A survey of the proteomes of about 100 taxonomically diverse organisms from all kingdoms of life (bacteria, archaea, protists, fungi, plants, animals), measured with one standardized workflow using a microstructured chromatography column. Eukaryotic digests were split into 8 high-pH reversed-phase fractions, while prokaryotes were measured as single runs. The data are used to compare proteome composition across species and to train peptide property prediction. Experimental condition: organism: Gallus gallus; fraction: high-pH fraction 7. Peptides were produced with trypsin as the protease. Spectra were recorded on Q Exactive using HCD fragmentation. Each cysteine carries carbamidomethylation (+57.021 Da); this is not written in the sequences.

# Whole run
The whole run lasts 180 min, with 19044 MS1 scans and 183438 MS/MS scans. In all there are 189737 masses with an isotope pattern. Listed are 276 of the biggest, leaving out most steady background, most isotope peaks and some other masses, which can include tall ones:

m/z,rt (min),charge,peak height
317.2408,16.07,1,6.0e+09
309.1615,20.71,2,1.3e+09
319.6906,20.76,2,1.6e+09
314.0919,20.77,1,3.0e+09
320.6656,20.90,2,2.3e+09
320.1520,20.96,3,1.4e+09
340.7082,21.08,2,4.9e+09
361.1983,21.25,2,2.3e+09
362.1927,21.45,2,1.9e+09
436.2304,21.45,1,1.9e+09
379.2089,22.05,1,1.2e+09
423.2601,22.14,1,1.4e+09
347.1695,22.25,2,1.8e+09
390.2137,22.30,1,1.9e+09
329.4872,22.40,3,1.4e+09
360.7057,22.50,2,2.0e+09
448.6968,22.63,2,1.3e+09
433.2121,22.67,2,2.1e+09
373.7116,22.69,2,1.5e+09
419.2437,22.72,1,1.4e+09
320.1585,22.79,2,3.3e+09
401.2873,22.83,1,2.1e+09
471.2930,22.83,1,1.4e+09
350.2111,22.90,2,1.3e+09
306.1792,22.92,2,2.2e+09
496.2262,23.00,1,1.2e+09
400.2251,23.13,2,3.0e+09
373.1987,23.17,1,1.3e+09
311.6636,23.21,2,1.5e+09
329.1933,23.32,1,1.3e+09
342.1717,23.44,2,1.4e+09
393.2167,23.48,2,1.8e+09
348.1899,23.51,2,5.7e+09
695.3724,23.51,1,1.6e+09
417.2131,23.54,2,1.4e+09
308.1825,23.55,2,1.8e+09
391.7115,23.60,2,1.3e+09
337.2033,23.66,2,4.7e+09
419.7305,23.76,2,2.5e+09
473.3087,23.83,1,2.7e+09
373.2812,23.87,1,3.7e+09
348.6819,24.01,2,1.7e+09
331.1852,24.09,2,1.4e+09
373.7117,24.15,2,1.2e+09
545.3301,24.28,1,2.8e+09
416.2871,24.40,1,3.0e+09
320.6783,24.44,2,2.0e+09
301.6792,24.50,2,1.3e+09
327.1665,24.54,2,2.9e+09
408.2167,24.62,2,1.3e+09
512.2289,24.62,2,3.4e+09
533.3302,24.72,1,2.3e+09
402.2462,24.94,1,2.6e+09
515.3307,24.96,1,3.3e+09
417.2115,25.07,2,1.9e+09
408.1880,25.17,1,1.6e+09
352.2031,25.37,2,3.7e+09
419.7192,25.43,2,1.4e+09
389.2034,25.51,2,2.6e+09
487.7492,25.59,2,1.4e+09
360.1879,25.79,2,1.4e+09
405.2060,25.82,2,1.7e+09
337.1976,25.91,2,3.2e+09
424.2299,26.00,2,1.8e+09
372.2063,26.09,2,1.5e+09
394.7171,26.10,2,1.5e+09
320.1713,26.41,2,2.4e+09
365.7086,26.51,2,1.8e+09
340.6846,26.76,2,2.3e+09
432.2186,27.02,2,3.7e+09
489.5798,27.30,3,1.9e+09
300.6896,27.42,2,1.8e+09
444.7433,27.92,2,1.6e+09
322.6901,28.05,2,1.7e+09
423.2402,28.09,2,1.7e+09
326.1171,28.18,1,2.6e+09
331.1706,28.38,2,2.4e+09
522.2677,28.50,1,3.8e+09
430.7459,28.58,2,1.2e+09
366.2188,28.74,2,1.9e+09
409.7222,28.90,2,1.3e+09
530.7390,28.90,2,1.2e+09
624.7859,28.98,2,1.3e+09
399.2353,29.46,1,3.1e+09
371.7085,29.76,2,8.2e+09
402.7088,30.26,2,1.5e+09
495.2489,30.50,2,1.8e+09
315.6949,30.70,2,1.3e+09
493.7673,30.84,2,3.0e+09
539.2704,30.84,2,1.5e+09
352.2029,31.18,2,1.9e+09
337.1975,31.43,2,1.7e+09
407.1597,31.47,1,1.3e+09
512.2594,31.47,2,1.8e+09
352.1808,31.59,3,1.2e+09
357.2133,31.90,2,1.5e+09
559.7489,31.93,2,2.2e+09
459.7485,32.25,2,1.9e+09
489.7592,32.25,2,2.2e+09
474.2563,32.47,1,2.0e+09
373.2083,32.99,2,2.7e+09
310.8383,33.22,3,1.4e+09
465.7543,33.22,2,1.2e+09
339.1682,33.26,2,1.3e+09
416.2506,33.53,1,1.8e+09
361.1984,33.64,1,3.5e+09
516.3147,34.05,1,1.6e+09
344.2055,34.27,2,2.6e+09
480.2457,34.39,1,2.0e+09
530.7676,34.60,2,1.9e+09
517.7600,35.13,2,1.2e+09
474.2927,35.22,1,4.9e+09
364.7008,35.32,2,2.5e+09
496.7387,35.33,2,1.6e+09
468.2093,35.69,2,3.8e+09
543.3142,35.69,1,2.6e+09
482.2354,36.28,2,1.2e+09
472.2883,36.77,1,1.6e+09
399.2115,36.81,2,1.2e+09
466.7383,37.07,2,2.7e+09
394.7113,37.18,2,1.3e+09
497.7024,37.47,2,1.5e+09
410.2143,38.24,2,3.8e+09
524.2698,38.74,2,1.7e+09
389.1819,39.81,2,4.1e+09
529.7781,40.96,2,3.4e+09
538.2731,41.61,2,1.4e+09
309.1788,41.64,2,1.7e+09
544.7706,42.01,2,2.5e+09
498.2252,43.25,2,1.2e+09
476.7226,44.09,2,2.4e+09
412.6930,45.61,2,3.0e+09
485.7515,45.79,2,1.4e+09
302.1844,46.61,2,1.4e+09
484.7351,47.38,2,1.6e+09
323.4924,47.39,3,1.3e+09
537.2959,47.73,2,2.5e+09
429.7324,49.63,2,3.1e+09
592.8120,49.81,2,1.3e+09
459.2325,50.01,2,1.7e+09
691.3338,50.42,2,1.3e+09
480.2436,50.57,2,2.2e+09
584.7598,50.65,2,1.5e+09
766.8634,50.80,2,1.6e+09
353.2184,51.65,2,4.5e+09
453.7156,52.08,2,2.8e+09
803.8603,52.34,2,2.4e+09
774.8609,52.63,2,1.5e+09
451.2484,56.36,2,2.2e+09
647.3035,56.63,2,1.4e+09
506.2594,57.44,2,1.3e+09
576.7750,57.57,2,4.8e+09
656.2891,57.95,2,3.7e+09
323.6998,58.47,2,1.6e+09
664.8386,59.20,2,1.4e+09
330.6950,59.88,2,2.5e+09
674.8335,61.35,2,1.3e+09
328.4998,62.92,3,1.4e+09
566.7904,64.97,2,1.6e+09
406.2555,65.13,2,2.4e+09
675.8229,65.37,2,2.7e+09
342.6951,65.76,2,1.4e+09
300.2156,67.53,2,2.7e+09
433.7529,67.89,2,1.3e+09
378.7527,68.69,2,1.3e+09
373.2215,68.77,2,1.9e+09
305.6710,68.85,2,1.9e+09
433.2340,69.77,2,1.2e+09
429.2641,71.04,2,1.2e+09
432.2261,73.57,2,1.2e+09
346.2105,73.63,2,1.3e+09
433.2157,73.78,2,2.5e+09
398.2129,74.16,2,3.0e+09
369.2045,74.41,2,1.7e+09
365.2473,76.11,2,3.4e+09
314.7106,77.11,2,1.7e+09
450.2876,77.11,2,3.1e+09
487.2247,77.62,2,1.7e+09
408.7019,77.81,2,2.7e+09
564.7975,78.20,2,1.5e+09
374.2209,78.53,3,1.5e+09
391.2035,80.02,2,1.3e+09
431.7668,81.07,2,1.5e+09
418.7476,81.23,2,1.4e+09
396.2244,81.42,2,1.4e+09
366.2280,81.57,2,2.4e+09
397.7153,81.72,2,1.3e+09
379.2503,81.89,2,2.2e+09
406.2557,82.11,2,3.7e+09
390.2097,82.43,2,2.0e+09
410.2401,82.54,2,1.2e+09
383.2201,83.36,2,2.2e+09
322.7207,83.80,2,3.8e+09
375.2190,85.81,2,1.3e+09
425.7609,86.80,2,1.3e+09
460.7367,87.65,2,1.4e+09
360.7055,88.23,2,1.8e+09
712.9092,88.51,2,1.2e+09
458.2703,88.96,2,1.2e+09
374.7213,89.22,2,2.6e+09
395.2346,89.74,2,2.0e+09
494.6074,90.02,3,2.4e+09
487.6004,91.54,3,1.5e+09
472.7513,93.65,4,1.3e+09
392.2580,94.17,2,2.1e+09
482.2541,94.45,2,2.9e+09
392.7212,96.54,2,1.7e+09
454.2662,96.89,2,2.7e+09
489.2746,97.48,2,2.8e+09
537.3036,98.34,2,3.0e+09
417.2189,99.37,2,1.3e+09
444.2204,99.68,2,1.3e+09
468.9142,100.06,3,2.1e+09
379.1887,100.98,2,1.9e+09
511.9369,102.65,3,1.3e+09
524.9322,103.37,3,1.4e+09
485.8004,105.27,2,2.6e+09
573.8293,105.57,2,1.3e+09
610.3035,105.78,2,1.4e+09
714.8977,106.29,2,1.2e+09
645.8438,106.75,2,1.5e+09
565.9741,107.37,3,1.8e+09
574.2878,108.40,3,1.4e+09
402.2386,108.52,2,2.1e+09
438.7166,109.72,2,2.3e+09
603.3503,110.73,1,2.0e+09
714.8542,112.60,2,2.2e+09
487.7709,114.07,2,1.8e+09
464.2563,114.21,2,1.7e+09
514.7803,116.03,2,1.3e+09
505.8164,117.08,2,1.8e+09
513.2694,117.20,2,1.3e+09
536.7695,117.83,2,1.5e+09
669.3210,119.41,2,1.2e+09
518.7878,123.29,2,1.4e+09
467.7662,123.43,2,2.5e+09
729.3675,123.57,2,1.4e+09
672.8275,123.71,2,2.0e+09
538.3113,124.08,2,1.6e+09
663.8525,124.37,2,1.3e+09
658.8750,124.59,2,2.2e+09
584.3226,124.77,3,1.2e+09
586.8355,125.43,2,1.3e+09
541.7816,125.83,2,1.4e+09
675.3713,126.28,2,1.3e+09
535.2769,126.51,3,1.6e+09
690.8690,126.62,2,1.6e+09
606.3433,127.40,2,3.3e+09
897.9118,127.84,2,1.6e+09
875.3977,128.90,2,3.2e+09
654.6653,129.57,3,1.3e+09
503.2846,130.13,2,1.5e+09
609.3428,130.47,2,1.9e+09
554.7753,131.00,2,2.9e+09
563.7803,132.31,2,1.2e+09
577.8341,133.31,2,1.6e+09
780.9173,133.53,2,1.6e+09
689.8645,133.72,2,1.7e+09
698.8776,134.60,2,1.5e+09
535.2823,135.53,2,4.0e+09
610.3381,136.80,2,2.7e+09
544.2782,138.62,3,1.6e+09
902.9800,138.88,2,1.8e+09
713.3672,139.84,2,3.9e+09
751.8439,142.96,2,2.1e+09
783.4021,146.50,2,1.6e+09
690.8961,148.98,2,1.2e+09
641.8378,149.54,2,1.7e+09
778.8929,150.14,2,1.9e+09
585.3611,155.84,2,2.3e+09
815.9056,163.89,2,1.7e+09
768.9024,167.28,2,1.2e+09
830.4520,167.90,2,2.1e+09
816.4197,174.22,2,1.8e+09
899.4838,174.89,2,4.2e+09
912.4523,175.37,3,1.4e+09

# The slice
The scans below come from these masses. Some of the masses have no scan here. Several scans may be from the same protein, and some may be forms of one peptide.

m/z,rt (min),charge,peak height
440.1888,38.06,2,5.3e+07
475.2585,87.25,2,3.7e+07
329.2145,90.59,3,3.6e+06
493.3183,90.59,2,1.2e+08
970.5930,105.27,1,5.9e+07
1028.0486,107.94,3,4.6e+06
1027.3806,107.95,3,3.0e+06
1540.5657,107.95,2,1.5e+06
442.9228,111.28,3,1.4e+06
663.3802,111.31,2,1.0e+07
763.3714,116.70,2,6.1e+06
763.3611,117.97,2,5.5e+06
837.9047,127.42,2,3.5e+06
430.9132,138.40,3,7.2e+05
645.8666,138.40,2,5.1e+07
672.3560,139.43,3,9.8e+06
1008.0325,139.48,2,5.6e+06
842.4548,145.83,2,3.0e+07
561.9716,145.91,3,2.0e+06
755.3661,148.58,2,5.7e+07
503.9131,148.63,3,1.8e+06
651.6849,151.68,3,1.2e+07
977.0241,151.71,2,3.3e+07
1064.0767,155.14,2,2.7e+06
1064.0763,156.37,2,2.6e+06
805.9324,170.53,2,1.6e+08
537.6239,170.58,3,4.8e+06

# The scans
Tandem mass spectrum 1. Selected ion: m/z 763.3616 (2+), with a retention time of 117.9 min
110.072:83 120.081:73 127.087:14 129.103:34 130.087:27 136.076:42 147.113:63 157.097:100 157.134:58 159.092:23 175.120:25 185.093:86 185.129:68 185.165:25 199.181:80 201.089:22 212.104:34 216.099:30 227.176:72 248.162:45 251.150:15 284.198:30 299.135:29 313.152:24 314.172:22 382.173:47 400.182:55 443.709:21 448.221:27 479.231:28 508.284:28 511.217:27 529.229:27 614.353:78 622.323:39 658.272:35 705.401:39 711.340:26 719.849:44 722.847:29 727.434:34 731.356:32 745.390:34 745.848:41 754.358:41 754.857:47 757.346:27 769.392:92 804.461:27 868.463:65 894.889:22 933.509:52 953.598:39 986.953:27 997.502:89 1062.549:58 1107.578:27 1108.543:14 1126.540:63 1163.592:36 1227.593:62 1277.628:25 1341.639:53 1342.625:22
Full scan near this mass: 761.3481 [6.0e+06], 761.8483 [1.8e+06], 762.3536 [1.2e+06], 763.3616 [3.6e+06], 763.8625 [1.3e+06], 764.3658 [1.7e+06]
Ranked matches: {"SPNTEEVFNM[Oxidation]LTK": 0.99}
Protein: Transcription elongation factor SPT6 (SUPT6H, A0A8V1AIS5)
Assigned peaks: 120.081 is Imm-F, 129.103 is y1-18, 130.087 is y1-17, 147.113 is y1, 157.097 is a2, 185.093 is b2, 212.104 is int. PN, 216.099 is int. NT, 248.162 is y2, 299.135 is b3, 313.152 is int. PNT, 382.173 is b4-18, 400.182 is b4, 508.284 is y4, 511.217 is b5-18, 529.229 is b5, 622.323 is y5, 658.272 is b6, 711.340 is y12-17(2+), 719.849 is y12(2+), 754.358 is p-18(2+), 754.857 is p-17(2+), 757.346 is b7, 769.392 is y6, 804.461 is y7-64, 868.463 is y7, 933.509 is y8-64, 997.502 is y8, 1062.549 is y9-64, 1108.543 is y9-18, 1126.540 is y9, 1163.592 is y10-64, 1227.593 is y10, 1341.639 is y11

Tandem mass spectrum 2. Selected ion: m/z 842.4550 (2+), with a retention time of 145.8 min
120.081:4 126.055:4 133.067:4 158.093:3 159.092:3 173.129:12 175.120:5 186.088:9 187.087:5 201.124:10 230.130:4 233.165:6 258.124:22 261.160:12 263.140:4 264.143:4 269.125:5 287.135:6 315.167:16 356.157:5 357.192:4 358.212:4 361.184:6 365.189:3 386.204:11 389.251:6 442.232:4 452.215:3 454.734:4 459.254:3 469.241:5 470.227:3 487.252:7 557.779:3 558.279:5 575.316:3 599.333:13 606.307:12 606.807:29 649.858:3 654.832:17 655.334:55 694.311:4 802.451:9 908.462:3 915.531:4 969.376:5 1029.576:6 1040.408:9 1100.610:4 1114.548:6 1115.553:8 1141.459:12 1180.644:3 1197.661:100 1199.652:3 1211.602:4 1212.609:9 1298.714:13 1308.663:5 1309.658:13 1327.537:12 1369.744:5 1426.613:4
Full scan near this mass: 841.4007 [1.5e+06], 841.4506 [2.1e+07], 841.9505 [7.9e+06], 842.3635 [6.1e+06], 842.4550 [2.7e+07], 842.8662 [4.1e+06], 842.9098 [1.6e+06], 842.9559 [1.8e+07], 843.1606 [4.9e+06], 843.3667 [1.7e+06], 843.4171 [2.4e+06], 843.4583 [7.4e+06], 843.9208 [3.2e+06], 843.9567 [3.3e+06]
Ranked matches: {"SINATPANINLADLTR": 0.99}
Protein: Transcription elongation factor SPT6 (SUPT6H, A0A8V1AIS5)
Assigned peaks: 158.093 is y1-17, 173.129 is a2, 175.120 is y1, 186.088 is int. NA, 201.124 is b2, 269.125 is int. NAT-18, 287.135 is int. NAT, 315.167 is b3, 358.212 is a4, 386.204 is b4, 389.251 is y3, 459.254 is a5, 469.241 is b5-18, 470.227 is b5-17, 487.252 is b5, 575.316 is y5, 599.333 is y11(2+), 649.858 is y12(2+), 802.451 is y7, 915.531 is y8, 1029.576 is y9, 1100.610 is y10, 1180.644 is b12, 1197.661 is y11, 1298.714 is y12, 1369.744 is y13

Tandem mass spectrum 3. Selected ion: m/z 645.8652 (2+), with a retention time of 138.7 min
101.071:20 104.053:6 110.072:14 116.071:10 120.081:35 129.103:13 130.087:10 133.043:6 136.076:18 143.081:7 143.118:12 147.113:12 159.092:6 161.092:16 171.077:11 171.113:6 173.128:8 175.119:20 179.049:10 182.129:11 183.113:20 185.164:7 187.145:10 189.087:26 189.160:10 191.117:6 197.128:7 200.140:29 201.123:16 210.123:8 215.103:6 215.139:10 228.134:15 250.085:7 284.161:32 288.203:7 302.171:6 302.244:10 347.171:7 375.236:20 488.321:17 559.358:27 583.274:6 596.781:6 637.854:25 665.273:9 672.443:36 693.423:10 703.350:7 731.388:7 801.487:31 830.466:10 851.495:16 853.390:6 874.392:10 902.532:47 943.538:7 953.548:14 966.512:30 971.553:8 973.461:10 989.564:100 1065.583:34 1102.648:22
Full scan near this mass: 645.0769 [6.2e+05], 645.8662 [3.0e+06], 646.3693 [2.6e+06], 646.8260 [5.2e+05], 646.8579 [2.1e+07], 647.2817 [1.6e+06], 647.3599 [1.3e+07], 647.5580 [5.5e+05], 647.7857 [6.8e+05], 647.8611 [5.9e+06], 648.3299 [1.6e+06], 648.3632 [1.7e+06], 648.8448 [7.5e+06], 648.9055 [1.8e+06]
Ranked matches: {"STISTELALSLR": 0.99}
Protein: Cytosolic Fe-S cluster assembly factor NUBP2 (NUBP2, Q5ZKV4)
Assigned peaks: 161.092 is a2, 171.077 is b2-18, 173.128 is int. IS-28, 175.119 is y1, 183.113 is int. IS-18, 187.145 is int. TI-28, 189.087 is b2, 197.128 is int. TI-18, 201.123 is int. IS, 215.139 is int. TI, 284.161 is b3-18, 288.203 is y2, 302.171 is b3, 375.236 is y3, 488.321 is y4, 559.358 is y5, 672.443 is y6, 801.487 is y7, 902.532 is y8, 971.553 is y9-18, 989.564 is y9, 1102.648 is y10

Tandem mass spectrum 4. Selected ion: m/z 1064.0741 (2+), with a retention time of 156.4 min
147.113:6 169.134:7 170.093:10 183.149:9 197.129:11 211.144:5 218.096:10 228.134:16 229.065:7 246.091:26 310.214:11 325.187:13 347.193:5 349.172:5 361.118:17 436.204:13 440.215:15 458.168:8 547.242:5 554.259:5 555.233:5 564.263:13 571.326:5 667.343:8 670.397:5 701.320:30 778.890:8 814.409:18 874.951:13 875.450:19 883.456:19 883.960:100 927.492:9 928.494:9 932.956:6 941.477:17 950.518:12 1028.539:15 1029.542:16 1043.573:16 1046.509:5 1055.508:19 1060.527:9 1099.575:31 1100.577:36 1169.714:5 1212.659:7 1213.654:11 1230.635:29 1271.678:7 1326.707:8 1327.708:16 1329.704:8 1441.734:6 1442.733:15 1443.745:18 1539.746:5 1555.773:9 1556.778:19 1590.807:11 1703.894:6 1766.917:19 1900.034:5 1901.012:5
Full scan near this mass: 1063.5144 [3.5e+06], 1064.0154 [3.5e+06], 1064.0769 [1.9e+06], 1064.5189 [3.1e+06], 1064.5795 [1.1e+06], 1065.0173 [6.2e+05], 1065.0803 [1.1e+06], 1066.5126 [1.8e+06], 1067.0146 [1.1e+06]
Ranked matches: {"VQPVLFNVGINEQQTLAEK": 0.99}
Protein: Inositol polyphosphate-4-phosphatase type I A (INPP4A, A0A1D5PSA2)
Assigned peaks: 147.113 is y1, 228.134 is b2, 325.187 is b3, 347.193 is y3, 950.518 is y17(2+), 1060.527 is y9, 1230.635 is y11, 1329.704 is y12, 1443.745 is y13, 1590.807 is y14, 1703.894 is y15, 1900.034 is y17

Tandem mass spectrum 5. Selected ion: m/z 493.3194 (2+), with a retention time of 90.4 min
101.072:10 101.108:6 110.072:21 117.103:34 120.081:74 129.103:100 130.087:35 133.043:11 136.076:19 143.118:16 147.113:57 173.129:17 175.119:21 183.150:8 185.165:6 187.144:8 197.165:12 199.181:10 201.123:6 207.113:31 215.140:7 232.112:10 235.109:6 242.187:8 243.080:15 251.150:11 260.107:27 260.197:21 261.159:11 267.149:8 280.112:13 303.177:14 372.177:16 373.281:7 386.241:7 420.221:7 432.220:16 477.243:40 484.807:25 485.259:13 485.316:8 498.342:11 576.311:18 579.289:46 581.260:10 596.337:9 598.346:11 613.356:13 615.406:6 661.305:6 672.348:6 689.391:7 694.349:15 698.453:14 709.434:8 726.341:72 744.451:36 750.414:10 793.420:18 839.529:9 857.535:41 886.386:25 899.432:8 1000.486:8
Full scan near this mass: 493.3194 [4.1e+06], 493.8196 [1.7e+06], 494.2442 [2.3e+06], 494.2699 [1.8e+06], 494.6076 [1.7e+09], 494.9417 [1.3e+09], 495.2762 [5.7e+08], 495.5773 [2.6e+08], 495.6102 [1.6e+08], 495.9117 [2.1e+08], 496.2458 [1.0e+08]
Ranked matches: {"KLEELLIK": 0.95}
Protein: Transcription elongation factor SPT6 (SUPT6H, A0A8V1AIS5) (or a close relative)
Assigned peaks: 101.108 is a1, 129.103 is y1-18, 130.087 is y1-17, 147.113 is y1, 242.187 is b2, 260.197 is y2, 372.177 is int. LEE, 373.281 is y3, 484.807 is p-17(2+), 485.259 is int. LEEL, 613.356 is b5, 615.406 is y5, 744.451 is y6, 839.529 is b7, 857.535 is y7

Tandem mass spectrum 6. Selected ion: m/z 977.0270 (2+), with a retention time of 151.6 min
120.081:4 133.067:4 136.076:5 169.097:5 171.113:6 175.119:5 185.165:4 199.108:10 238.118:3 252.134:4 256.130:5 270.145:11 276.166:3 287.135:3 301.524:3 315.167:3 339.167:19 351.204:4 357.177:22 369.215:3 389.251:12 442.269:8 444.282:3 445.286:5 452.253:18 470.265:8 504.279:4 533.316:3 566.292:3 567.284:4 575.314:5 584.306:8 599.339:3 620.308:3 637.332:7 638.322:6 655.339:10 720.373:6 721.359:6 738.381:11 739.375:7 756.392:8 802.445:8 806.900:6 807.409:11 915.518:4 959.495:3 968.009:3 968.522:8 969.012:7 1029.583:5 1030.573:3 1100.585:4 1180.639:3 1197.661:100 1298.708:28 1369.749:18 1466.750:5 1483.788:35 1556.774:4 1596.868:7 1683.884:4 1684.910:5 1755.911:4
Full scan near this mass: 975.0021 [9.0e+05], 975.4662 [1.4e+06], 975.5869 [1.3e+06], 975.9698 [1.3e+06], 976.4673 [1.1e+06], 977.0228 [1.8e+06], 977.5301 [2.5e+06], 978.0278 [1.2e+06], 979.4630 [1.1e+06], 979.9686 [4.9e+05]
Relative to scan 2, this peptide measures about 269.14 Da heavier. Recurring here: that scan's y5, y7, y8, y9, y11, y11(2+), y12 and y13. Moved by the same mass: scan 2's b2 to 470.265 (b5 here), b3 to 584.306 (b6 here), b4 to 655.339 (b7 here), b5 to 756.392 (b8 here).
Ranked matches: {"TPASINATPANINLADLTR": 0.99}
Protein: Transcription elongation factor SPT6 (SUPT6H, A0A8V1AIS5)
Assigned peaks: 169.097 is int. PA, 171.113 is a2, 175.119 is y1, 199.108 is b2, 238.118 is int. PAS-18, 252.134 is b3-18, 256.130 is int. PAS, 270.145 is b3, 276.166 is y2, 287.135 is int. NAT, 315.167 is int. SIN, 339.167 is b4-18, 357.177 is b4, 369.215 is int. PASI, 389.251 is y3, 442.269 is a5, 452.253 is b5-18, 470.265 is b5, 504.279 is y4, 566.292 is b6-18, 567.284 is b6-17, 575.314 is y5, 584.306 is b6, 599.339 is y11(2+), 637.332 is b7-18, 638.322 is b7-17, 655.339 is b7, 738.381 is b8-18, 739.375 is b8-17, 756.392 is b8, 802.445 is y7, 915.518 is y8, 968.009 is p-18(2+), 968.522 is p-17(2+), 1029.583 is y9, 1180.639 is y11-17, 1197.661 is y11, 1298.708 is y12, 1369.749 is y13, 1466.750 is y14-17, 1483.788 is y14, 1596.868 is y15, 1683.884 is y16

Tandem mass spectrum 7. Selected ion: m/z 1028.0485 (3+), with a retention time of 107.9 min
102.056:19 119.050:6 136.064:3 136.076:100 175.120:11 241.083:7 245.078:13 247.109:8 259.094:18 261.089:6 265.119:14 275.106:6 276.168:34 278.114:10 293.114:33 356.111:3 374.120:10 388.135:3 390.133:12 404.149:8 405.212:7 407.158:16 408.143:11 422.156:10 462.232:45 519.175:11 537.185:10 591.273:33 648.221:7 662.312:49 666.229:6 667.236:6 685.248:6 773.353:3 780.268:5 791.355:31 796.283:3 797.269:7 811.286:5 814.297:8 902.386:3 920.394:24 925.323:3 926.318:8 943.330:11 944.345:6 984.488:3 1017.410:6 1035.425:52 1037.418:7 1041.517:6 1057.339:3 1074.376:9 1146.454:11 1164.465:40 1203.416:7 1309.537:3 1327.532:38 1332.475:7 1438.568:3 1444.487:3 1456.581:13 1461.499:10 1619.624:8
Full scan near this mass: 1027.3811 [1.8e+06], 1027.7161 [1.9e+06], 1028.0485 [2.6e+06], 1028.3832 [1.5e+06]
Ranked matches: {"YNEYDEEMEEEYEYEDEEAEGETR selected as M+2": 0.99}
Protein: Transcription elongation factor SPT6 (SUPT6H, A0A8V1AIS5)
Assigned peaks: 102.056 is Imm-E, 136.076 is Imm-Y, 175.120 is y1, 241.083 is int. EE-18, 245.078 is int. DE, 259.094 is int. EE, 261.089 is b2-17, 265.119 is int. EY-28, 275.106 is int. EY-18, 276.168 is y2, 278.114 is b2, 293.114 is int. EY, 356.111 is int. DEE-18, 374.120 is int. DEE, 388.135 is int. EEE, 390.133 is b3-17, 404.149 is int. EEY-18, 405.212 is y3, 407.158 is b3, 408.143 is int. EYD, 422.156 is int. EEY, 462.232 is y4, 519.175 is int. EEME, 537.185 is int. EYDE, 591.273 is y5, 662.312 is y6, 667.236 is b5-18, 685.248 is b5, 773.353 is y7-18, 791.355 is y7, 796.283 is b6-18, 797.269 is b6-17, 814.297 is b6, 902.386 is y8-18, 920.394 is y8, 925.323 is b7-18, 926.318 is b7-17, 943.330 is b7, 1017.410 is y9-18, 1035.425 is y9, 1057.339 is b8-17, 1074.376 is b8, 1146.454 is y10-18, 1164.465 is y10, 1203.416 is b9, 1327.532 is y11, 1332.475 is b10, 1438.568 is y12-18, 1444.487 is b11-17, 1456.581 is y12, 1461.499 is b11, 1619.624 is y13

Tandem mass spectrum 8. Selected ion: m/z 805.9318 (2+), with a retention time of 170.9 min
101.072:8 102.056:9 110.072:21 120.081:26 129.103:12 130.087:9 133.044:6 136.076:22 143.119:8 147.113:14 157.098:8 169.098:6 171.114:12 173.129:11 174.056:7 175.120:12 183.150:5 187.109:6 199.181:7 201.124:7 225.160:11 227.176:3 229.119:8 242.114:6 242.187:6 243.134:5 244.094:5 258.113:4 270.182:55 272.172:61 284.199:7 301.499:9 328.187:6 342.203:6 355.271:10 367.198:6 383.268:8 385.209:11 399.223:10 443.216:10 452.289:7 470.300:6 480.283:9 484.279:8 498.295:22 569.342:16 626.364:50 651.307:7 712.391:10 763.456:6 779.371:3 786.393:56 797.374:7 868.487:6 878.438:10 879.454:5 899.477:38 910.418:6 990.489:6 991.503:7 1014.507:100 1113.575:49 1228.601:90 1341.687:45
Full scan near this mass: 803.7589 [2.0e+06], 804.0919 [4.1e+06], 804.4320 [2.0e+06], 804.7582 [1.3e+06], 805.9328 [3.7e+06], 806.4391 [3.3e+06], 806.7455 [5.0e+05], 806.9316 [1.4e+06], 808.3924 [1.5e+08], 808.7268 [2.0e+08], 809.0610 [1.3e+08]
Ranked matches: {"VGILDVDLCGPSIPR": 0.95}
Protein: Cytosolic Fe-S cluster assembly factor NUBP2 (NUBP2, Q5ZKV4)
Assigned peaks: 129.103 is a2, 133.044 is Imm-C(cam), 143.119 is int. GI-28, 157.098 is b2, 171.114 is int. GI, 173.129 is int. SI-28, 175.120 is y1, 199.181 is int. IL-28, 201.124 is int. SI, 227.176 is int. IL, 229.119 is int. LD, 242.114 is int. GPS, 242.187 is a3, 270.182 is b3, 272.172 is y2, 284.199 is int. GIL, 328.187 is int. LDV, 342.203 is int. ILD, 355.271 is a4, 383.268 is b4, 399.223 is int. GILD, 443.216 is int. LDVD, 470.300 is a5, 480.283 is b5-18, 498.295 is b5, 569.342 is y5, 626.364 is y6, 712.391 is b7, 786.393 is y7, 899.477 is y8, 1014.507 is y9, 1113.575 is y10, 1228.601 is y11, 1341.687 is y12

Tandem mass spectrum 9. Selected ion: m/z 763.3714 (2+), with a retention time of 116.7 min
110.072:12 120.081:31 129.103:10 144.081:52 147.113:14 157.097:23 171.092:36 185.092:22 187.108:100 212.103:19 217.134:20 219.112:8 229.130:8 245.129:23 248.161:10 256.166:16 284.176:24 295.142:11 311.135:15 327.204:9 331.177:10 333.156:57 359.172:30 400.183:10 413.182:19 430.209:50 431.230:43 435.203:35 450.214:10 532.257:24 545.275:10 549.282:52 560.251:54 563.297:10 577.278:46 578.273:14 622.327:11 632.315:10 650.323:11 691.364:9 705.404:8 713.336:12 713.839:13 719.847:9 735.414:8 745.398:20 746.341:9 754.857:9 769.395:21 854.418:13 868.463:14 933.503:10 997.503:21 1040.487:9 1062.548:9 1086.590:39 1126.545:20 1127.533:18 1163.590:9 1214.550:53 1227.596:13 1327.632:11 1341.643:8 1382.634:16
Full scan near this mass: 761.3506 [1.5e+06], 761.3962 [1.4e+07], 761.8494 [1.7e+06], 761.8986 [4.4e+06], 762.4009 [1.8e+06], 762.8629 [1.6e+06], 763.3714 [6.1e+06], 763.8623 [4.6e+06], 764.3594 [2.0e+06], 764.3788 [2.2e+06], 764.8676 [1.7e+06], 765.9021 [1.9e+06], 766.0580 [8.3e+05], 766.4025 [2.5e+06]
The same precursor as scan 1. Shared peaks include that scan's y5, y6, y7, y8, y9, y10, y11 and y12(2+).
Ranked matches: {"SPNTEEVFNM[Oxidation]LTK": 0.90}
Protein: Transcription elongation factor SPT6 (SUPT6H, A0A8V1AIS5)
Assigned peaks: 120.081 is Imm-F, 129.103 is y1-18, 147.113 is y1, 157.097 is a2, 185.092 is b2, 248.161 is y2, 400.183 is b4, 622.327 is y5, 719.847 is y12(2+), 754.857 is p-17(2+), 769.395 is y6, 868.463 is y7, 933.503 is y8-64, 997.503 is y8, 1062.548 is y9-64, 1126.545 is y9, 1163.590 is y10-64, 1227.596 is y10, 1341.643 is y11

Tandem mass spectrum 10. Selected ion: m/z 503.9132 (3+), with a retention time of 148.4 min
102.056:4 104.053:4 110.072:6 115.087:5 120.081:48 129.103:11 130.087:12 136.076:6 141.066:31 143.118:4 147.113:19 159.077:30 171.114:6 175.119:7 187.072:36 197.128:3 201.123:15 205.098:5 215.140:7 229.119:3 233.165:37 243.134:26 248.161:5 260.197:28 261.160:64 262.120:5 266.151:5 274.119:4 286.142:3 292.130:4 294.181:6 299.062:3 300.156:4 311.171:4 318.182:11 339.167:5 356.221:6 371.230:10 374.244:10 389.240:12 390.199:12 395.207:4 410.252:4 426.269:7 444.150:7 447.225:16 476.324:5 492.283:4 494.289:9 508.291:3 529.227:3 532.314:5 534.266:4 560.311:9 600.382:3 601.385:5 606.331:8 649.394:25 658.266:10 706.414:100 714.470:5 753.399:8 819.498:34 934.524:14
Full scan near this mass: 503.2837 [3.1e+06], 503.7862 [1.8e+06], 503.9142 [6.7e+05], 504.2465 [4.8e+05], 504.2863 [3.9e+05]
Compared with scan 1, this peptide measures about 15.99 Da lighter. The peaks in common include that scan's b5, b6, y1 and y2. Shifted by that mass: scan 1's y4 to 492.283, y5 to 606.331, y6 to 753.399.
Ranked matches: {"SPNTEEVFNMLTK": 0.90}
Protein: Transcription elongation factor SPT6 (SUPT6H, A0A8V1AIS5)
Assigned peaks: 102.056 is Imm-E, 104.053 is Imm-M, 120.081 is Imm-F, 129.103 is y1-18, 130.087 is y1-17, 147.113 is y1, 248.161 is y2, 492.283 is y4, 529.227 is b5, 606.331 is y5, 658.266 is b6, 753.399 is y6

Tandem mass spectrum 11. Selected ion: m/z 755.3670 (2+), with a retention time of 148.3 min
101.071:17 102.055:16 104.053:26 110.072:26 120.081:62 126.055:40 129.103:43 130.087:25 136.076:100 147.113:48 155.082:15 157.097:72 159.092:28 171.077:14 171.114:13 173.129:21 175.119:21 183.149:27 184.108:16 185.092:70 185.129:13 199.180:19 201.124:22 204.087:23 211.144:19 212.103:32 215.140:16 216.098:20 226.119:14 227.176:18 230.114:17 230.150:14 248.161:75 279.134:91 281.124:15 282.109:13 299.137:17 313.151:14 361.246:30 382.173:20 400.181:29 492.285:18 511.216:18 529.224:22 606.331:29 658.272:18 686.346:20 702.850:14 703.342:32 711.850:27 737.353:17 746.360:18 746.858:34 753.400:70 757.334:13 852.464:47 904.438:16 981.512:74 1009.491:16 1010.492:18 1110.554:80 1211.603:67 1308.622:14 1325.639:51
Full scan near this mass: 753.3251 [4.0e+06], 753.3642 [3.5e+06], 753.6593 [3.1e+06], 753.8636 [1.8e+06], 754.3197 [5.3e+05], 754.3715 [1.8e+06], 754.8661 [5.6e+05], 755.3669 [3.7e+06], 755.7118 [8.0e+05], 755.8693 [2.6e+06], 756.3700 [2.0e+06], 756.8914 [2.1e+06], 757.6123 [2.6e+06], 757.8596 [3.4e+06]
Same neutral mass as scan 10, at another charge and at about the same time. Recurring here: scan 10's b5, b6, y1, y2, y4, y5 and y6.
Ranked matches: {"SPNTEEVFNMLTK": 0.99}
Protein: Transcription elongation factor SPT6 (SUPT6H, A0A8V1AIS5)
Assigned peaks: 102.055 is Imm-E, 104.053 is Imm-M, 120.081 is Imm-F, 129.103 is y1-18, 130.087 is y1-17, 147.113 is y1, 157.097 is a2, 184.108 is int. PN-28, 185.092 is b2, 212.103 is int. PN, 215.140 is int. LT, 216.098 is int. NT, 230.150 is y2-18, 248.161 is y2, 281.124 is b3-18, 282.109 is b3-17, 299.137 is b3, 313.151 is int. PNT, 361.246 is y3, 382.173 is b4-18, 400.181 is b4, 492.285 is y4, 511.216 is b5-18, 529.224 is b5, 606.331 is y5, 658.272 is b6, 702.850 is y12-18(2+), 703.342 is y12-17(2+), 711.850 is y12(2+), 746.360 is p-18(2+), 746.858 is p-17(2+), 753.400 is y6, 757.334 is b7, 852.464 is y7, 981.512 is y8, 1110.554 is y9, 1211.603 is y10, 1308.622 is y11-17, 1325.639 is y11

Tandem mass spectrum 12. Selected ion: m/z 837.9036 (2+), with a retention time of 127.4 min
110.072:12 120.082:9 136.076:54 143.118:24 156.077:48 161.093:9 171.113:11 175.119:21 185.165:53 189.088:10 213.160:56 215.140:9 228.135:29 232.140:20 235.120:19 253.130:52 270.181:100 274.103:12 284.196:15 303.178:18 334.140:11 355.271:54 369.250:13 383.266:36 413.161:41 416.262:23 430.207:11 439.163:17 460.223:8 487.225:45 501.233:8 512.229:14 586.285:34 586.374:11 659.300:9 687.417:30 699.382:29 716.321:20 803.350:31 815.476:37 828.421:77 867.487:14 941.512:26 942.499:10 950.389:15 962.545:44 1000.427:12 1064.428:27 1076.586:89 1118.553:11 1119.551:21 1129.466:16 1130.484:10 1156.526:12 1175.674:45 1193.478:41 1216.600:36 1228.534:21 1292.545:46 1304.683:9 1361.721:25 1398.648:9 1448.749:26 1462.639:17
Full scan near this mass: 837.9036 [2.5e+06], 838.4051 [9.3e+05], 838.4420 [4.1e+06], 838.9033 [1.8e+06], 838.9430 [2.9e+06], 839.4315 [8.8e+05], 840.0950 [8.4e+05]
Ranked matches: {"VLGIVENM[Oxidation]SGFVCPH": 0.95}
Protein: Cytosolic Fe-S cluster assembly factor NUBP2 (NUBP2, Q5ZKV4)
Assigned peaks: 110.072 is Imm-H, 120.082 is Imm-F, 156.077 is y1, 185.165 is a2, 213.160 is b2, 235.120 is y2-18, 253.130 is y2, 270.181 is b3, 284.196 is int. LGI, 355.271 is a4, 383.266 is b4, 413.161 is y3, 439.163 is int. M[Oxidation]SGF, 512.229 is y4, 659.300 is y5, 716.321 is y6, 803.350 is y7, 950.389 is y8, 1000.427 is y9-64, 1064.428 is y9, 1193.478 is y10, 1292.545 is y11, 1398.648 is y13-64, 1462.639 is y13

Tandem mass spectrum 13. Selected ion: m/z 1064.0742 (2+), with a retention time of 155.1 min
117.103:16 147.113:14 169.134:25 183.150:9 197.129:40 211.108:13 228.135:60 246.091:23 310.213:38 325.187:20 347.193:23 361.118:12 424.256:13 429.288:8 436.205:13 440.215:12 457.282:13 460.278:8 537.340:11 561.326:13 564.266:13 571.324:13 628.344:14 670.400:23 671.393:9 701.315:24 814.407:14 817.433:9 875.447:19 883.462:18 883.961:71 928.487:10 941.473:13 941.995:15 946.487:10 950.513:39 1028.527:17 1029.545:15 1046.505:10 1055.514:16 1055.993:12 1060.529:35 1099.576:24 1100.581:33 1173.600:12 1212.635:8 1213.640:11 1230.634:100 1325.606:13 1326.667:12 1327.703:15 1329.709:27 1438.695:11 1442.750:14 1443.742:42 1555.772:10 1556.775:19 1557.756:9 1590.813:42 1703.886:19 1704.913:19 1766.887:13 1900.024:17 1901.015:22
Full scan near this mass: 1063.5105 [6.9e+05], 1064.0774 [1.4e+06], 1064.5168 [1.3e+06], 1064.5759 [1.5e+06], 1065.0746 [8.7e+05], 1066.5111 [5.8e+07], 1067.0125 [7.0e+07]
The same precursor as scan 4. Shared peaks include scan 4's y9, y11, y12, y13, y14, y15, y17 and y17(2+).
Ranked matches: {"VQPVLFNVGINEQQTLAEK": 0.99}
Protein: Inositol polyphosphate-4-phosphatase type I A (INPP4A, A0A1D5PSA2)
Assigned peaks: 147.113 is y1, 169.134 is int. PV-28, 197.129 is int. PV, 211.108 is b2-17, 228.135 is b2, 310.213 is int. PVL, 325.187 is b3, 347.193 is y3, 424.256 is b4, 457.282 is int. PVLF, 460.278 is y4, 537.340 is b5, 561.326 is y5, 571.324 is int. PVLFN, 941.995 is y17-17(2+), 946.487 is y8, 950.513 is y17(2+), 1060.529 is y9, 1212.635 is y11-18, 1213.640 is y11-18 M+1, 1230.634 is y11, 1329.709 is y12, 1443.742 is y13, 1590.813 is y14, 1703.886 is y15, 1900.024 is y17, 1901.015 is y17 M+1

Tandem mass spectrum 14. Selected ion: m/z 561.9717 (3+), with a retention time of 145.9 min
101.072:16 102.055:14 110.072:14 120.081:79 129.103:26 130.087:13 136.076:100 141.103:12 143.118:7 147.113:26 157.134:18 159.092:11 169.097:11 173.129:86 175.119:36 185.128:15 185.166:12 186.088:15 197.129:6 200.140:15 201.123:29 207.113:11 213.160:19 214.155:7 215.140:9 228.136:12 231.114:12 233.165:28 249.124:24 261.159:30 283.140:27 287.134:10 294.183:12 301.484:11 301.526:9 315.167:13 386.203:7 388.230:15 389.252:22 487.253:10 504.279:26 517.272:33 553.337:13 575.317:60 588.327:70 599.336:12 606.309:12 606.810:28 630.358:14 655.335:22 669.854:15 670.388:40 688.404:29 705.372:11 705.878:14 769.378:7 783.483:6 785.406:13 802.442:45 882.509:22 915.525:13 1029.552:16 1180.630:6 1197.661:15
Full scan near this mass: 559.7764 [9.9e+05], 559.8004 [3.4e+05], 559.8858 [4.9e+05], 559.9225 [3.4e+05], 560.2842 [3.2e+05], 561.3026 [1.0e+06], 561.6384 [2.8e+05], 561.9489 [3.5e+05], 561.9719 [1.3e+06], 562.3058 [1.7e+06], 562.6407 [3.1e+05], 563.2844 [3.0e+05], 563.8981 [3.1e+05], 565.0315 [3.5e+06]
The same neutral mass as scan 2, at another charge and at about the same time. The peaks in common include scan 2's b12, y1, y3, y5, y7, y8, y11 and y11(2+).
Ranked matches: {"SINATPANINLADLTR": 0.99}
Protein: Transcription elongation factor SPT6 (SUPT6H, A0A8V1AIS5)
Assigned peaks: 173.129 is a2, 175.119 is y1, 201.123 is b2, 283.140 is int. PAN, 287.134 is int. NAT, 315.167 is b3, 386.203 is b4, 389.252 is y3, 487.253 is b5, 504.279 is y4, 575.317 is y5, 599.336 is y11(2+), 655.335 is b7, 670.388 is y6-18, 688.404 is y6, 769.378 is b8, 785.406 is y7-17, 802.442 is y7, 915.525 is y8, 1180.630 is b12, 1197.661 is y11

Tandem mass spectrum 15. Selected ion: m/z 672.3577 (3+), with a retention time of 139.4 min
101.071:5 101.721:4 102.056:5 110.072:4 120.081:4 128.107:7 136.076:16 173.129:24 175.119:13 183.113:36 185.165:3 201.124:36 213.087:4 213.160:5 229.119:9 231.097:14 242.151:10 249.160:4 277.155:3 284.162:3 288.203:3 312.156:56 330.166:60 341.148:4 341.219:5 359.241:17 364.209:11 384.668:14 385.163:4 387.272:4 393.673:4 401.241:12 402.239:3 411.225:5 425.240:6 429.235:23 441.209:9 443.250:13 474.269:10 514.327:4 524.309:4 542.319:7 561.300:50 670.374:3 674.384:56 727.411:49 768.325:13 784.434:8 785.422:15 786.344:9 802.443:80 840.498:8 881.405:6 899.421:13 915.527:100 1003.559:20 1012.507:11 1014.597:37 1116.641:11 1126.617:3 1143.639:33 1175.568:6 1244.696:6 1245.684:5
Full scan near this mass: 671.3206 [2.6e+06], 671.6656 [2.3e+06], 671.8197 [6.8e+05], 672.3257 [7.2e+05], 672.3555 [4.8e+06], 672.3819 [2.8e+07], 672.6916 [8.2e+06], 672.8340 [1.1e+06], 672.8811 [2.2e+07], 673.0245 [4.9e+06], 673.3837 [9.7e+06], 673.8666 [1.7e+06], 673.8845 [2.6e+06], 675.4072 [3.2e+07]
Ranked matches: {"HTSTGSQSIIYIPQDIVR": 0.90}
Protein: Inositol polyphosphate-4-phosphatase type I A (INPP4A, A0A1D5PSA2)
Assigned peaks: 101.071 is Imm-Q, 110.072 is Imm-H, 136.076 is Imm-Y, 175.119 is y1, 341.148 is b7-18(2+), 364.209 is y6(2+), 384.668 is b8-18(2+), 385.163 is b8-17(2+), 387.272 is y3, 393.673 is b8(2+), 441.209 is b9-18(2+), 727.411 is y6, 768.325 is b8-18, 786.344 is b8, 840.498 is y7, 881.405 is b9-18, 899.421 is b9, 1003.559 is y8, 1012.507 is b10, 1116.641 is y9, 1175.568 is b11
Another precursor seems to contribute: VTEVLQLSDALR (2+, m/z 672.38): 201.124 is b2, 288.203 is y2, 330.166 is b3, 359.241 is y3, 429.235 is b4, 474.269 is y4, 542.319 is b5, 561.300 is y5, 670.374 is b6, 674.384 is y6, 802.443 is y7, 915.527 is y8, 1014.597 is y9, 1143.639 is y10

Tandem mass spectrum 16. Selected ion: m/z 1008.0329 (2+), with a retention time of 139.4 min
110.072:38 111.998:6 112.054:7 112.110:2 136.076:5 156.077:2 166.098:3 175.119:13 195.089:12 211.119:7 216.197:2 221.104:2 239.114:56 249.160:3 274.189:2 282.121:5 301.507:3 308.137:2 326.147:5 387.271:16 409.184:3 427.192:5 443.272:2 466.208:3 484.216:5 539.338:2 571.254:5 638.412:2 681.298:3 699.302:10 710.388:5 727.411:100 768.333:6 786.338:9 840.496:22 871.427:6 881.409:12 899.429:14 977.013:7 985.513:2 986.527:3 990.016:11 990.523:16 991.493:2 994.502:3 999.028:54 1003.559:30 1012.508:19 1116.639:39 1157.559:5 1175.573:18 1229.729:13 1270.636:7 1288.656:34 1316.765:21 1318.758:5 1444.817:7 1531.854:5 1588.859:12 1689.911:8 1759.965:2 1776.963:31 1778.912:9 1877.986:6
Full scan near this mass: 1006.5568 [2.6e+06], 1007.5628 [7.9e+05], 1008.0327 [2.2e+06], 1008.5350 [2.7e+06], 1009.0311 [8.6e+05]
Same neutral mass as scan 15, at another charge and at about the same time. Recurring here: scan 15's b10, b11, y1, y3, y6, y7, y8 and y9.
Ranked matches: {"HTSTGSQSIIYIPQDIVR": 0.99}
Protein: Inositol polyphosphate-4-phosphatase type I A (INPP4A, A0A1D5PSA2)
Assigned peaks: 110.072 is Imm-H, 136.076 is Imm-Y, 175.119 is y1, 211.119 is a2, 221.104 is b2-18, 239.114 is b2, 274.189 is y2, 308.137 is b3-18, 326.147 is b3, 387.271 is y3, 409.184 is b4-18, 427.192 is b4, 466.208 is b5-18, 484.216 is b5, 571.254 is b6, 681.298 is b7-18, 699.302 is b7, 710.388 is y6-17, 727.411 is y6, 768.333 is b8-18, 786.338 is b8, 840.496 is y7, 871.427 is a9, 881.409 is b9-18, 899.429 is b9, 986.527 is y8-17, 994.502 is b10-18, 999.028 is p-18(2+), 1003.559 is y8, 1012.508 is b10, 1116.639 is y9, 1157.559 is b11-18, 1175.573 is b11, 1229.729 is y10, 1270.636 is b12-18, 1288.656 is b12, 1316.765 is y11, 1444.817 is y12, 1531.854 is y13, 1588.859 is y14, 1689.911 is y15, 1776.963 is y16, 1877.986 is y17

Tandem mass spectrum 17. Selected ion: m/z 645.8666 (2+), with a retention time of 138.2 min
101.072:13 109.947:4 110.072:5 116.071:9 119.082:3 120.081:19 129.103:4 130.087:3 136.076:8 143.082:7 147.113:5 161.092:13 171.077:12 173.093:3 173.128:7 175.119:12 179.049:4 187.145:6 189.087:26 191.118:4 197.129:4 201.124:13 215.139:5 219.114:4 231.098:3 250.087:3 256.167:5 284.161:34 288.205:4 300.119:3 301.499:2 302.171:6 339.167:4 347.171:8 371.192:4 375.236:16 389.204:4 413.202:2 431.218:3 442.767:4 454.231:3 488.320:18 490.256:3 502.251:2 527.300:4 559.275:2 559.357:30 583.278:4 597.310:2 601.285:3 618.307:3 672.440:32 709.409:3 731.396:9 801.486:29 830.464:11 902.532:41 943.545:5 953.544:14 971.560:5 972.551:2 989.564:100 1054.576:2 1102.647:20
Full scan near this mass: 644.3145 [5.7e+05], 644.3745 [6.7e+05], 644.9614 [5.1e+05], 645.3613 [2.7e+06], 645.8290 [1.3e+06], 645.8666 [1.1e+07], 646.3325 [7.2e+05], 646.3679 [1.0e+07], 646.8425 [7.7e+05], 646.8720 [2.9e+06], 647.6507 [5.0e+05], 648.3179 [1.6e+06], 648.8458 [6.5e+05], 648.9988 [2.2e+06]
Same precursor as scan 3. Shared peaks include that scan's y3, y4, y5, y6, y7, y8, y9 and y10.
Ranked matches: {"STISTELALSLR": 0.99}
Protein: Cytosolic Fe-S cluster assembly factor NUBP2 (NUBP2, Q5ZKV4)
Assigned peaks: 161.092 is a2, 171.077 is b2-18, 173.128 is int. IS-28, 175.119 is y1, 187.145 is int. TI-28, 189.087 is b2, 197.129 is int. TI-18, 201.124 is int. IS, 215.139 is int. TI, 231.098 is int. TE, 284.161 is b3-18, 288.205 is y2, 302.171 is b3, 371.192 is b4-18, 375.236 is y3, 389.204 is b4, 431.218 is int. ISTE, 442.767 is y8-18(2+), 488.320 is y4, 490.256 is b5, 559.357 is y5, 601.285 is b6-18, 672.440 is y6, 801.486 is y7, 902.532 is y8, 971.560 is y9-18, 989.564 is y9, 1102.647 is y10
Another precursor seems to contribute: FAQIVLQDLDK (2+, m/z 645.36): 147.113 is y1, 219.114 is b2, 347.171 is b3, 618.307 is y5, 731.396 is y6, 830.464 is y7, 943.545 is y8

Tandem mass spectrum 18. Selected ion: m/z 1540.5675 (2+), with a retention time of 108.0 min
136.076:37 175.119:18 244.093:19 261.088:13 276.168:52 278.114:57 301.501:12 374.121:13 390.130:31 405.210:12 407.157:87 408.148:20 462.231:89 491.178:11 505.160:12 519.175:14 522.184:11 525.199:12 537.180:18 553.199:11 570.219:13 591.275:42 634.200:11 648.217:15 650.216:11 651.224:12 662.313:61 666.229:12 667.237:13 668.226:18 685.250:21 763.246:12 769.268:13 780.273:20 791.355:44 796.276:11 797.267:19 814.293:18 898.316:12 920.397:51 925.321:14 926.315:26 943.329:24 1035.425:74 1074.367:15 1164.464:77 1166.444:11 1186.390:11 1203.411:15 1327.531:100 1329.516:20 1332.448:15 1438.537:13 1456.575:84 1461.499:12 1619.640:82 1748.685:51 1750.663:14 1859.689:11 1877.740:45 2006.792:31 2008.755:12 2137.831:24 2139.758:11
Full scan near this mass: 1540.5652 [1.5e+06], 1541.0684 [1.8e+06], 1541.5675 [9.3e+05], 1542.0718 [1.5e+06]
Ranked matches: {"YNEYDEEMEEEYEYEDEEAEGETR": 0.99}
Protein: Transcription elongation factor SPT6 (SUPT6H, A0A8V1AIS5)
Assigned peaks: 136.076 is Imm-Y, 175.119 is y1, 244.093 is int. NE, 261.088 is b2-17, 276.168 is y2, 278.114 is b2, 374.121 is int. DEE, 390.130 is b3-17, 405.210 is y3, 407.157 is b3, 462.231 is y4, 505.160 is int. DEEM, 519.175 is int. EEME, 522.184 is int. NEYD, 553.199 is b4-17, 570.219 is b4, 591.275 is y5, 662.313 is y6, 667.237 is b5-18, 668.226 is b5-17, 685.250 is b5, 791.355 is y7, 796.276 is b6-18, 797.267 is b6-17, 814.293 is b6, 920.397 is y8, 925.321 is b7-18, 926.315 is b7-17, 943.329 is b7, 1035.425 is y9, 1074.367 is b8, 1164.464 is y10, 1186.390 is b9-17, 1203.411 is b9, 1327.531 is y11, 1332.448 is b10, 1456.575 is y12, 1461.499 is b11, 1619.640 is y13, 1748.685 is y14, 1877.740 is y15

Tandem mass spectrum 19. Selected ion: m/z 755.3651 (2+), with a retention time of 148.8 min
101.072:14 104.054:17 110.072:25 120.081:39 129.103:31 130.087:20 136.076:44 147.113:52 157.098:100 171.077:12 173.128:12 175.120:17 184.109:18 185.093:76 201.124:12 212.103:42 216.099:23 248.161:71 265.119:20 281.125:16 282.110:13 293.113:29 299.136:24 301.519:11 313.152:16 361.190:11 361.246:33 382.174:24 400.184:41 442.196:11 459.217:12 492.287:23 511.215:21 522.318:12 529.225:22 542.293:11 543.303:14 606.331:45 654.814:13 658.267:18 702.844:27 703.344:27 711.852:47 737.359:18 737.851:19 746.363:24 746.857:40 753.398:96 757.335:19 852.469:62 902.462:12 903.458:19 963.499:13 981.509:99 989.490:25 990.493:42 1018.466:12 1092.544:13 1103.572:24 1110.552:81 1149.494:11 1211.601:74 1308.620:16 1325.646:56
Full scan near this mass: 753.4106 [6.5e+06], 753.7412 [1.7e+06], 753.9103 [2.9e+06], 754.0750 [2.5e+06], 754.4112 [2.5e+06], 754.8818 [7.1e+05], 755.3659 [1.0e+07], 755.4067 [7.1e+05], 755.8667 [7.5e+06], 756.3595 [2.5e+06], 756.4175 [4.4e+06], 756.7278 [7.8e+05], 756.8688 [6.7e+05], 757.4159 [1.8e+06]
The same neutral mass as scan 10, at another charge and at about the same time. The peaks in common include that scan's b5, b6, y1, y2, y4, y5 and y6.
Ranked matches: {"SPNTEEVFNMLTK": 0.99}
Protein: Transcription elongation factor SPT6 (SUPT6H, A0A8V1AIS5)
Assigned peaks: 104.054 is Imm-M, 120.081 is Imm-F, 129.103 is y1-18, 130.087 is y1-17, 147.113 is y1, 157.098 is a2, 184.109 is int. PN-28, 185.093 is b2, 212.103 is int. PN, 216.099 is int. NT, 248.161 is y2, 281.125 is b3-18, 282.110 is b3-17, 299.136 is b3, 313.152 is int. PNT, 361.190 is int. VFN, 361.246 is y3, 382.174 is b4-18, 400.184 is b4, 442.196 is int. PNTE, 492.287 is y4, 511.215 is b5-18, 529.225 is b5, 606.331 is y5, 654.814 is y11-17(2+), 658.267 is b6, 702.844 is y12-18(2+), 703.344 is y12-17(2+), 711.852 is y12(2+), 746.363 is p-18(2+), 746.857 is p-17(2+), 753.398 is y6, 757.335 is b7, 852.469 is y7, 963.499 is y8-18, 981.509 is y8, 1092.544 is y9-18, 1110.552 is y9, 1149.494 is b10, 1211.601 is y10, 1308.620 is y11-17, 1325.646 is y11

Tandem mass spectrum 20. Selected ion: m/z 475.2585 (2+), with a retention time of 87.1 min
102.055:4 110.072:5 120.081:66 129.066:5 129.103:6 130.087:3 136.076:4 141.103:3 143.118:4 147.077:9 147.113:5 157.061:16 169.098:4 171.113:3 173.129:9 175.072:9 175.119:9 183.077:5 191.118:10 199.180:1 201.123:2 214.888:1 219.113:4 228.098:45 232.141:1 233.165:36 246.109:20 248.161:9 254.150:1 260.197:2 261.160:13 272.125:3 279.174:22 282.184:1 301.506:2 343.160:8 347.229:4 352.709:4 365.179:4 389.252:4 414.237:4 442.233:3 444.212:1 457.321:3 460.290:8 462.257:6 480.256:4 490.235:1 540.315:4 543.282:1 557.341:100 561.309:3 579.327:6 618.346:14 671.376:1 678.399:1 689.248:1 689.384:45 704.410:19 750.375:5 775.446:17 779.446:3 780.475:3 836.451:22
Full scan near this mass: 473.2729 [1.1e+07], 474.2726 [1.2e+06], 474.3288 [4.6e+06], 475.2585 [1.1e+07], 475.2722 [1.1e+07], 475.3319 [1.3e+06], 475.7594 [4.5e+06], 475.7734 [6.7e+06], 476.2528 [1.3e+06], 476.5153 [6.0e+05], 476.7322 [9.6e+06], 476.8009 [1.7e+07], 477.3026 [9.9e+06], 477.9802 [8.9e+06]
Ranked matches: {"SSAFPALTR": 0.99}
Protein: Cytosolic Fe-S cluster assembly factor NUBP2 (NUBP2, Q5ZKV4)
Assigned peaks: 120.081 is Imm-F, 141.103 is int. PA-28, 147.077 is a2, 157.061 is b2-18, 169.098 is int. PA, 175.072 is b2, 175.119 is y1, 191.118 is int. AF-28, 219.113 is int. AF, 228.098 is b3-18, 246.109 is b3, 279.174 is y5(2+), 282.184 is int. PAL, 352.709 is y6(2+), 389.252 is y3, 460.290 is y4, 490.235 is b5, 540.315 is y5-17, 557.341 is y5, 704.410 is y6, 775.446 is y7

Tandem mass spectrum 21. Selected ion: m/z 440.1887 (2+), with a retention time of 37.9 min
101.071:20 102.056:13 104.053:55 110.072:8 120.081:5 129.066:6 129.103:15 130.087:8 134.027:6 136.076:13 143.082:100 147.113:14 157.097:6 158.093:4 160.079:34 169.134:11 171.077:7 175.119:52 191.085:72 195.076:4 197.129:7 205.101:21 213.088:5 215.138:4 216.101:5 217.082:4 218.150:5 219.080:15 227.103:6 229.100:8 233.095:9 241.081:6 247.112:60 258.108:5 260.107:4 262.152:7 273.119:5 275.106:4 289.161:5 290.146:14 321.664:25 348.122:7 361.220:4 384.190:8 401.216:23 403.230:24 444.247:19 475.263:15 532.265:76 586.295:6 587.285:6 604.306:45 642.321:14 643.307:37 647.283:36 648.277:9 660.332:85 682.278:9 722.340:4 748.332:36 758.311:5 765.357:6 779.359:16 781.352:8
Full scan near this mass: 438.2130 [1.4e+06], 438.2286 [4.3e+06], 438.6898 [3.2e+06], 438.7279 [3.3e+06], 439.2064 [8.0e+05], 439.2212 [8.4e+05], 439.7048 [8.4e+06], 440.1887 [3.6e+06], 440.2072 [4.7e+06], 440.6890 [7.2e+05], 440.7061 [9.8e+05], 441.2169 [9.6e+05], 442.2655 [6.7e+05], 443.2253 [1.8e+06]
Ranked matches: {"MTDMPER": 0.95}
Protein: Transcription elongation factor SPT6 (SUPT6H, A0A8V1AIS5)
Assigned peaks: 102.056 is Imm-E, 104.053 is Imm-M, 158.093 is y1-17, 175.119 is y1, 205.101 is a2, 233.095 is b2, 348.122 is b3, 384.190 is y3-17, 401.216 is y3, 647.283 is y5, 748.332 is y6

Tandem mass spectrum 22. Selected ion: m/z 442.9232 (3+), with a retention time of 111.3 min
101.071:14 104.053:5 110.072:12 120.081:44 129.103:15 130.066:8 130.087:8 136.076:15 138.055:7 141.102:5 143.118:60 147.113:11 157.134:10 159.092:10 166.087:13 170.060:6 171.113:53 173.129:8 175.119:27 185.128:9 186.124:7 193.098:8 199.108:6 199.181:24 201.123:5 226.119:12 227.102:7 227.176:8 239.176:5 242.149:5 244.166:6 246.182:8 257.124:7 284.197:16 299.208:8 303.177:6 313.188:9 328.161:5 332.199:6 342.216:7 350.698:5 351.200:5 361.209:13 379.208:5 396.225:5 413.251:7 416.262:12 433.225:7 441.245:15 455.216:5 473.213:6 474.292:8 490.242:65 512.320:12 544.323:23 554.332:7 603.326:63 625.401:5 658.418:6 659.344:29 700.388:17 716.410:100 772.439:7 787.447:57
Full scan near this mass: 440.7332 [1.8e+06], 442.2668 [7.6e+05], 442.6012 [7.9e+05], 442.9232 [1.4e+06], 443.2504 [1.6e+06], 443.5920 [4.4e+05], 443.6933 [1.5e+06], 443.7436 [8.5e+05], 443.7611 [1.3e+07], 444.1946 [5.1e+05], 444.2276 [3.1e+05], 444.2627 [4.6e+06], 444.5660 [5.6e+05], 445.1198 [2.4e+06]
Ranked matches: {"IAQQILDGALQR selected as M+1": 0.99}
Protein: Cytosolic Fe-S cluster assembly factor NUBP2 (NUBP2, Q5ZKV4)
Assigned peaks: 101.071 is Imm-Q, 157.134 is a2, 175.119 is y1, 185.128 is b2, 303.177 is y2, 313.188 is b3, 413.251 is a4, 416.262 is y3, 441.245 is b4, 544.323 is y5, 554.332 is b5, 659.344 is y6, 772.439 is y7

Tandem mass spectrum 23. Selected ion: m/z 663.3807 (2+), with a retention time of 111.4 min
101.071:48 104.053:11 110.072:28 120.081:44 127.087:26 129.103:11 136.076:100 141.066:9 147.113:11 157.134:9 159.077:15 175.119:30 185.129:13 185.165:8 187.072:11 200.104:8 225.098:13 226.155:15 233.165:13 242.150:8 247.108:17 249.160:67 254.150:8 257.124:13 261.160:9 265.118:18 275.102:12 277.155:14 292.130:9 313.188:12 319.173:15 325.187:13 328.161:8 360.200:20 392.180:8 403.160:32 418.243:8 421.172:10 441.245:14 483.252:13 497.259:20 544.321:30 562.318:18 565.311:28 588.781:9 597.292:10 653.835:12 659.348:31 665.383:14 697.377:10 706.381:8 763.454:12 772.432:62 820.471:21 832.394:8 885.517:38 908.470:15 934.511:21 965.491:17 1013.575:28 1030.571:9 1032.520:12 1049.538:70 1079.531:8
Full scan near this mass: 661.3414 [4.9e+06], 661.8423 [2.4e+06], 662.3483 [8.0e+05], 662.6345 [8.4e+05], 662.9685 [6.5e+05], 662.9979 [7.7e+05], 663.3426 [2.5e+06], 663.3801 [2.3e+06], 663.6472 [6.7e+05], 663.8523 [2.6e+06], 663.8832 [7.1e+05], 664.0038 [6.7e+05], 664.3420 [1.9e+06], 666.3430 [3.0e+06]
Ranked matches: {"IAQQILDGALQR": 0.99}
Protein: Cytosolic Fe-S cluster assembly factor NUBP2 (NUBP2, Q5ZKV4)
Assigned peaks: 101.071 is Imm-Q, 157.134 is a2, 175.119 is y1, 185.129 is b2, 242.150 is int. GAL, 313.188 is b3, 328.161 is int. AQQ, 441.245 is b4, 544.321 is y5, 562.318 is y10-18(2+), 659.348 is y6, 772.432 is y7, 885.517 is y8, 1013.575 is y9
Another precursor seems to contribute: EYQLFLNNGPNSLHGGAR (3+, m/z 663.00): 360.200 is y4, 421.172 is b3, 497.259 is y5, 697.377 is y7, 908.470 is y9, 965.491 is y10, 1079.531 is y11

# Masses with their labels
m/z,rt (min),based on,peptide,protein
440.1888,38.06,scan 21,MTDMPER,SUPT6H
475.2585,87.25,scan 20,SSAFPALTR,NUBP2
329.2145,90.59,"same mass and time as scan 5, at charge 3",KLEELLIK,SUPT6H (or a close relative)
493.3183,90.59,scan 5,KLEELLIK,SUPT6H (or a close relative)
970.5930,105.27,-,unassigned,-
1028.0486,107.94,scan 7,YNEYDEEMEEEYEYEDEEAEGETR selected as M+2,SUPT6H
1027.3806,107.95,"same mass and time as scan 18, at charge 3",YNEYDEEMEEEYEYEDEEAEGETR,SUPT6H
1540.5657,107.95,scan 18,YNEYDEEMEEEYEYEDEEAEGETR,SUPT6H
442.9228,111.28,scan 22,IAQQILDGALQR selected as M+1,NUBP2
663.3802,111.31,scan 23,IAQQILDGALQR,NUBP2
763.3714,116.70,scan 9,SPNTEEVFNM[Oxidation]LTK,SUPT6H
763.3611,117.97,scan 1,SPNTEEVFNM[Oxidation]LTK,SUPT6H
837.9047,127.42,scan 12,VLGIVENM[Oxidation]SGFVCPH,NUBP2
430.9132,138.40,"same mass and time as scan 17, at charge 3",STISTELALSLR,NUBP2
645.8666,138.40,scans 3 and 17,STISTELALSLR,NUBP2
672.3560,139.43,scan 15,HTSTGSQSIIYIPQDIVR,INPP4A
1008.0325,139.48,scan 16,HTSTGSQSIIYIPQDIVR,INPP4A
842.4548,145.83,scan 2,SINATPANINLADLTR,SUPT6H
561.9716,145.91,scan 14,SINATPANINLADLTR,SUPT6H
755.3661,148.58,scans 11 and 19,SPNTEEVFNMLTK,SUPT6H
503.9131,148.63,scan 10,SPNTEEVFNMLTK,SUPT6H
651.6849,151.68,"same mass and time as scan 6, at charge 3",TPASINATPANINLADLTR,SUPT6H
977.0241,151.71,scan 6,TPASINATPANINLADLTR,SUPT6H
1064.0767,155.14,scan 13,VQPVLFNVGINEQQTLAEK,INPP4A
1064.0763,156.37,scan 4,VQPVLFNVGINEQQTLAEK,INPP4A
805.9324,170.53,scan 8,VGILDVDLCGPSIPR,NUBP2
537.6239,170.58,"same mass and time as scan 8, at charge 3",VGILDVDLCGPSIPR,NUBP2

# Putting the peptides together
- Scans 1, 2, 5, 6, 7, 9, 10, 11, 14, 18, 19 and 21: 6 peptides of Transcription elongation factor SPT6 (SUPT6H, A0A8V1AIS5). These scans cover residues 228-251, 290-296, 1155-1167, 1454-1461 and 1544-1562 of its 1738 residues. 1 of the peptides could also come from a close relative.
- Scans 3, 8, 12, 17, 20, 22 and 23: 5 peptides of Cytosolic Fe-S cluster assembly factor NUBP2 (NUBP2, Q5ZKV4). These scans cover residues 30-41, 47-61, 185-199 and 250-270 of its 272 residues.
- Scans 4, 13, 15 and 16: 2 peptides of Inositol polyphosphate-4-phosphatase type I A (INPP4A, A0A1D5PSA2). These scans cover residues 388-405 and 794-812 of its 977 residues.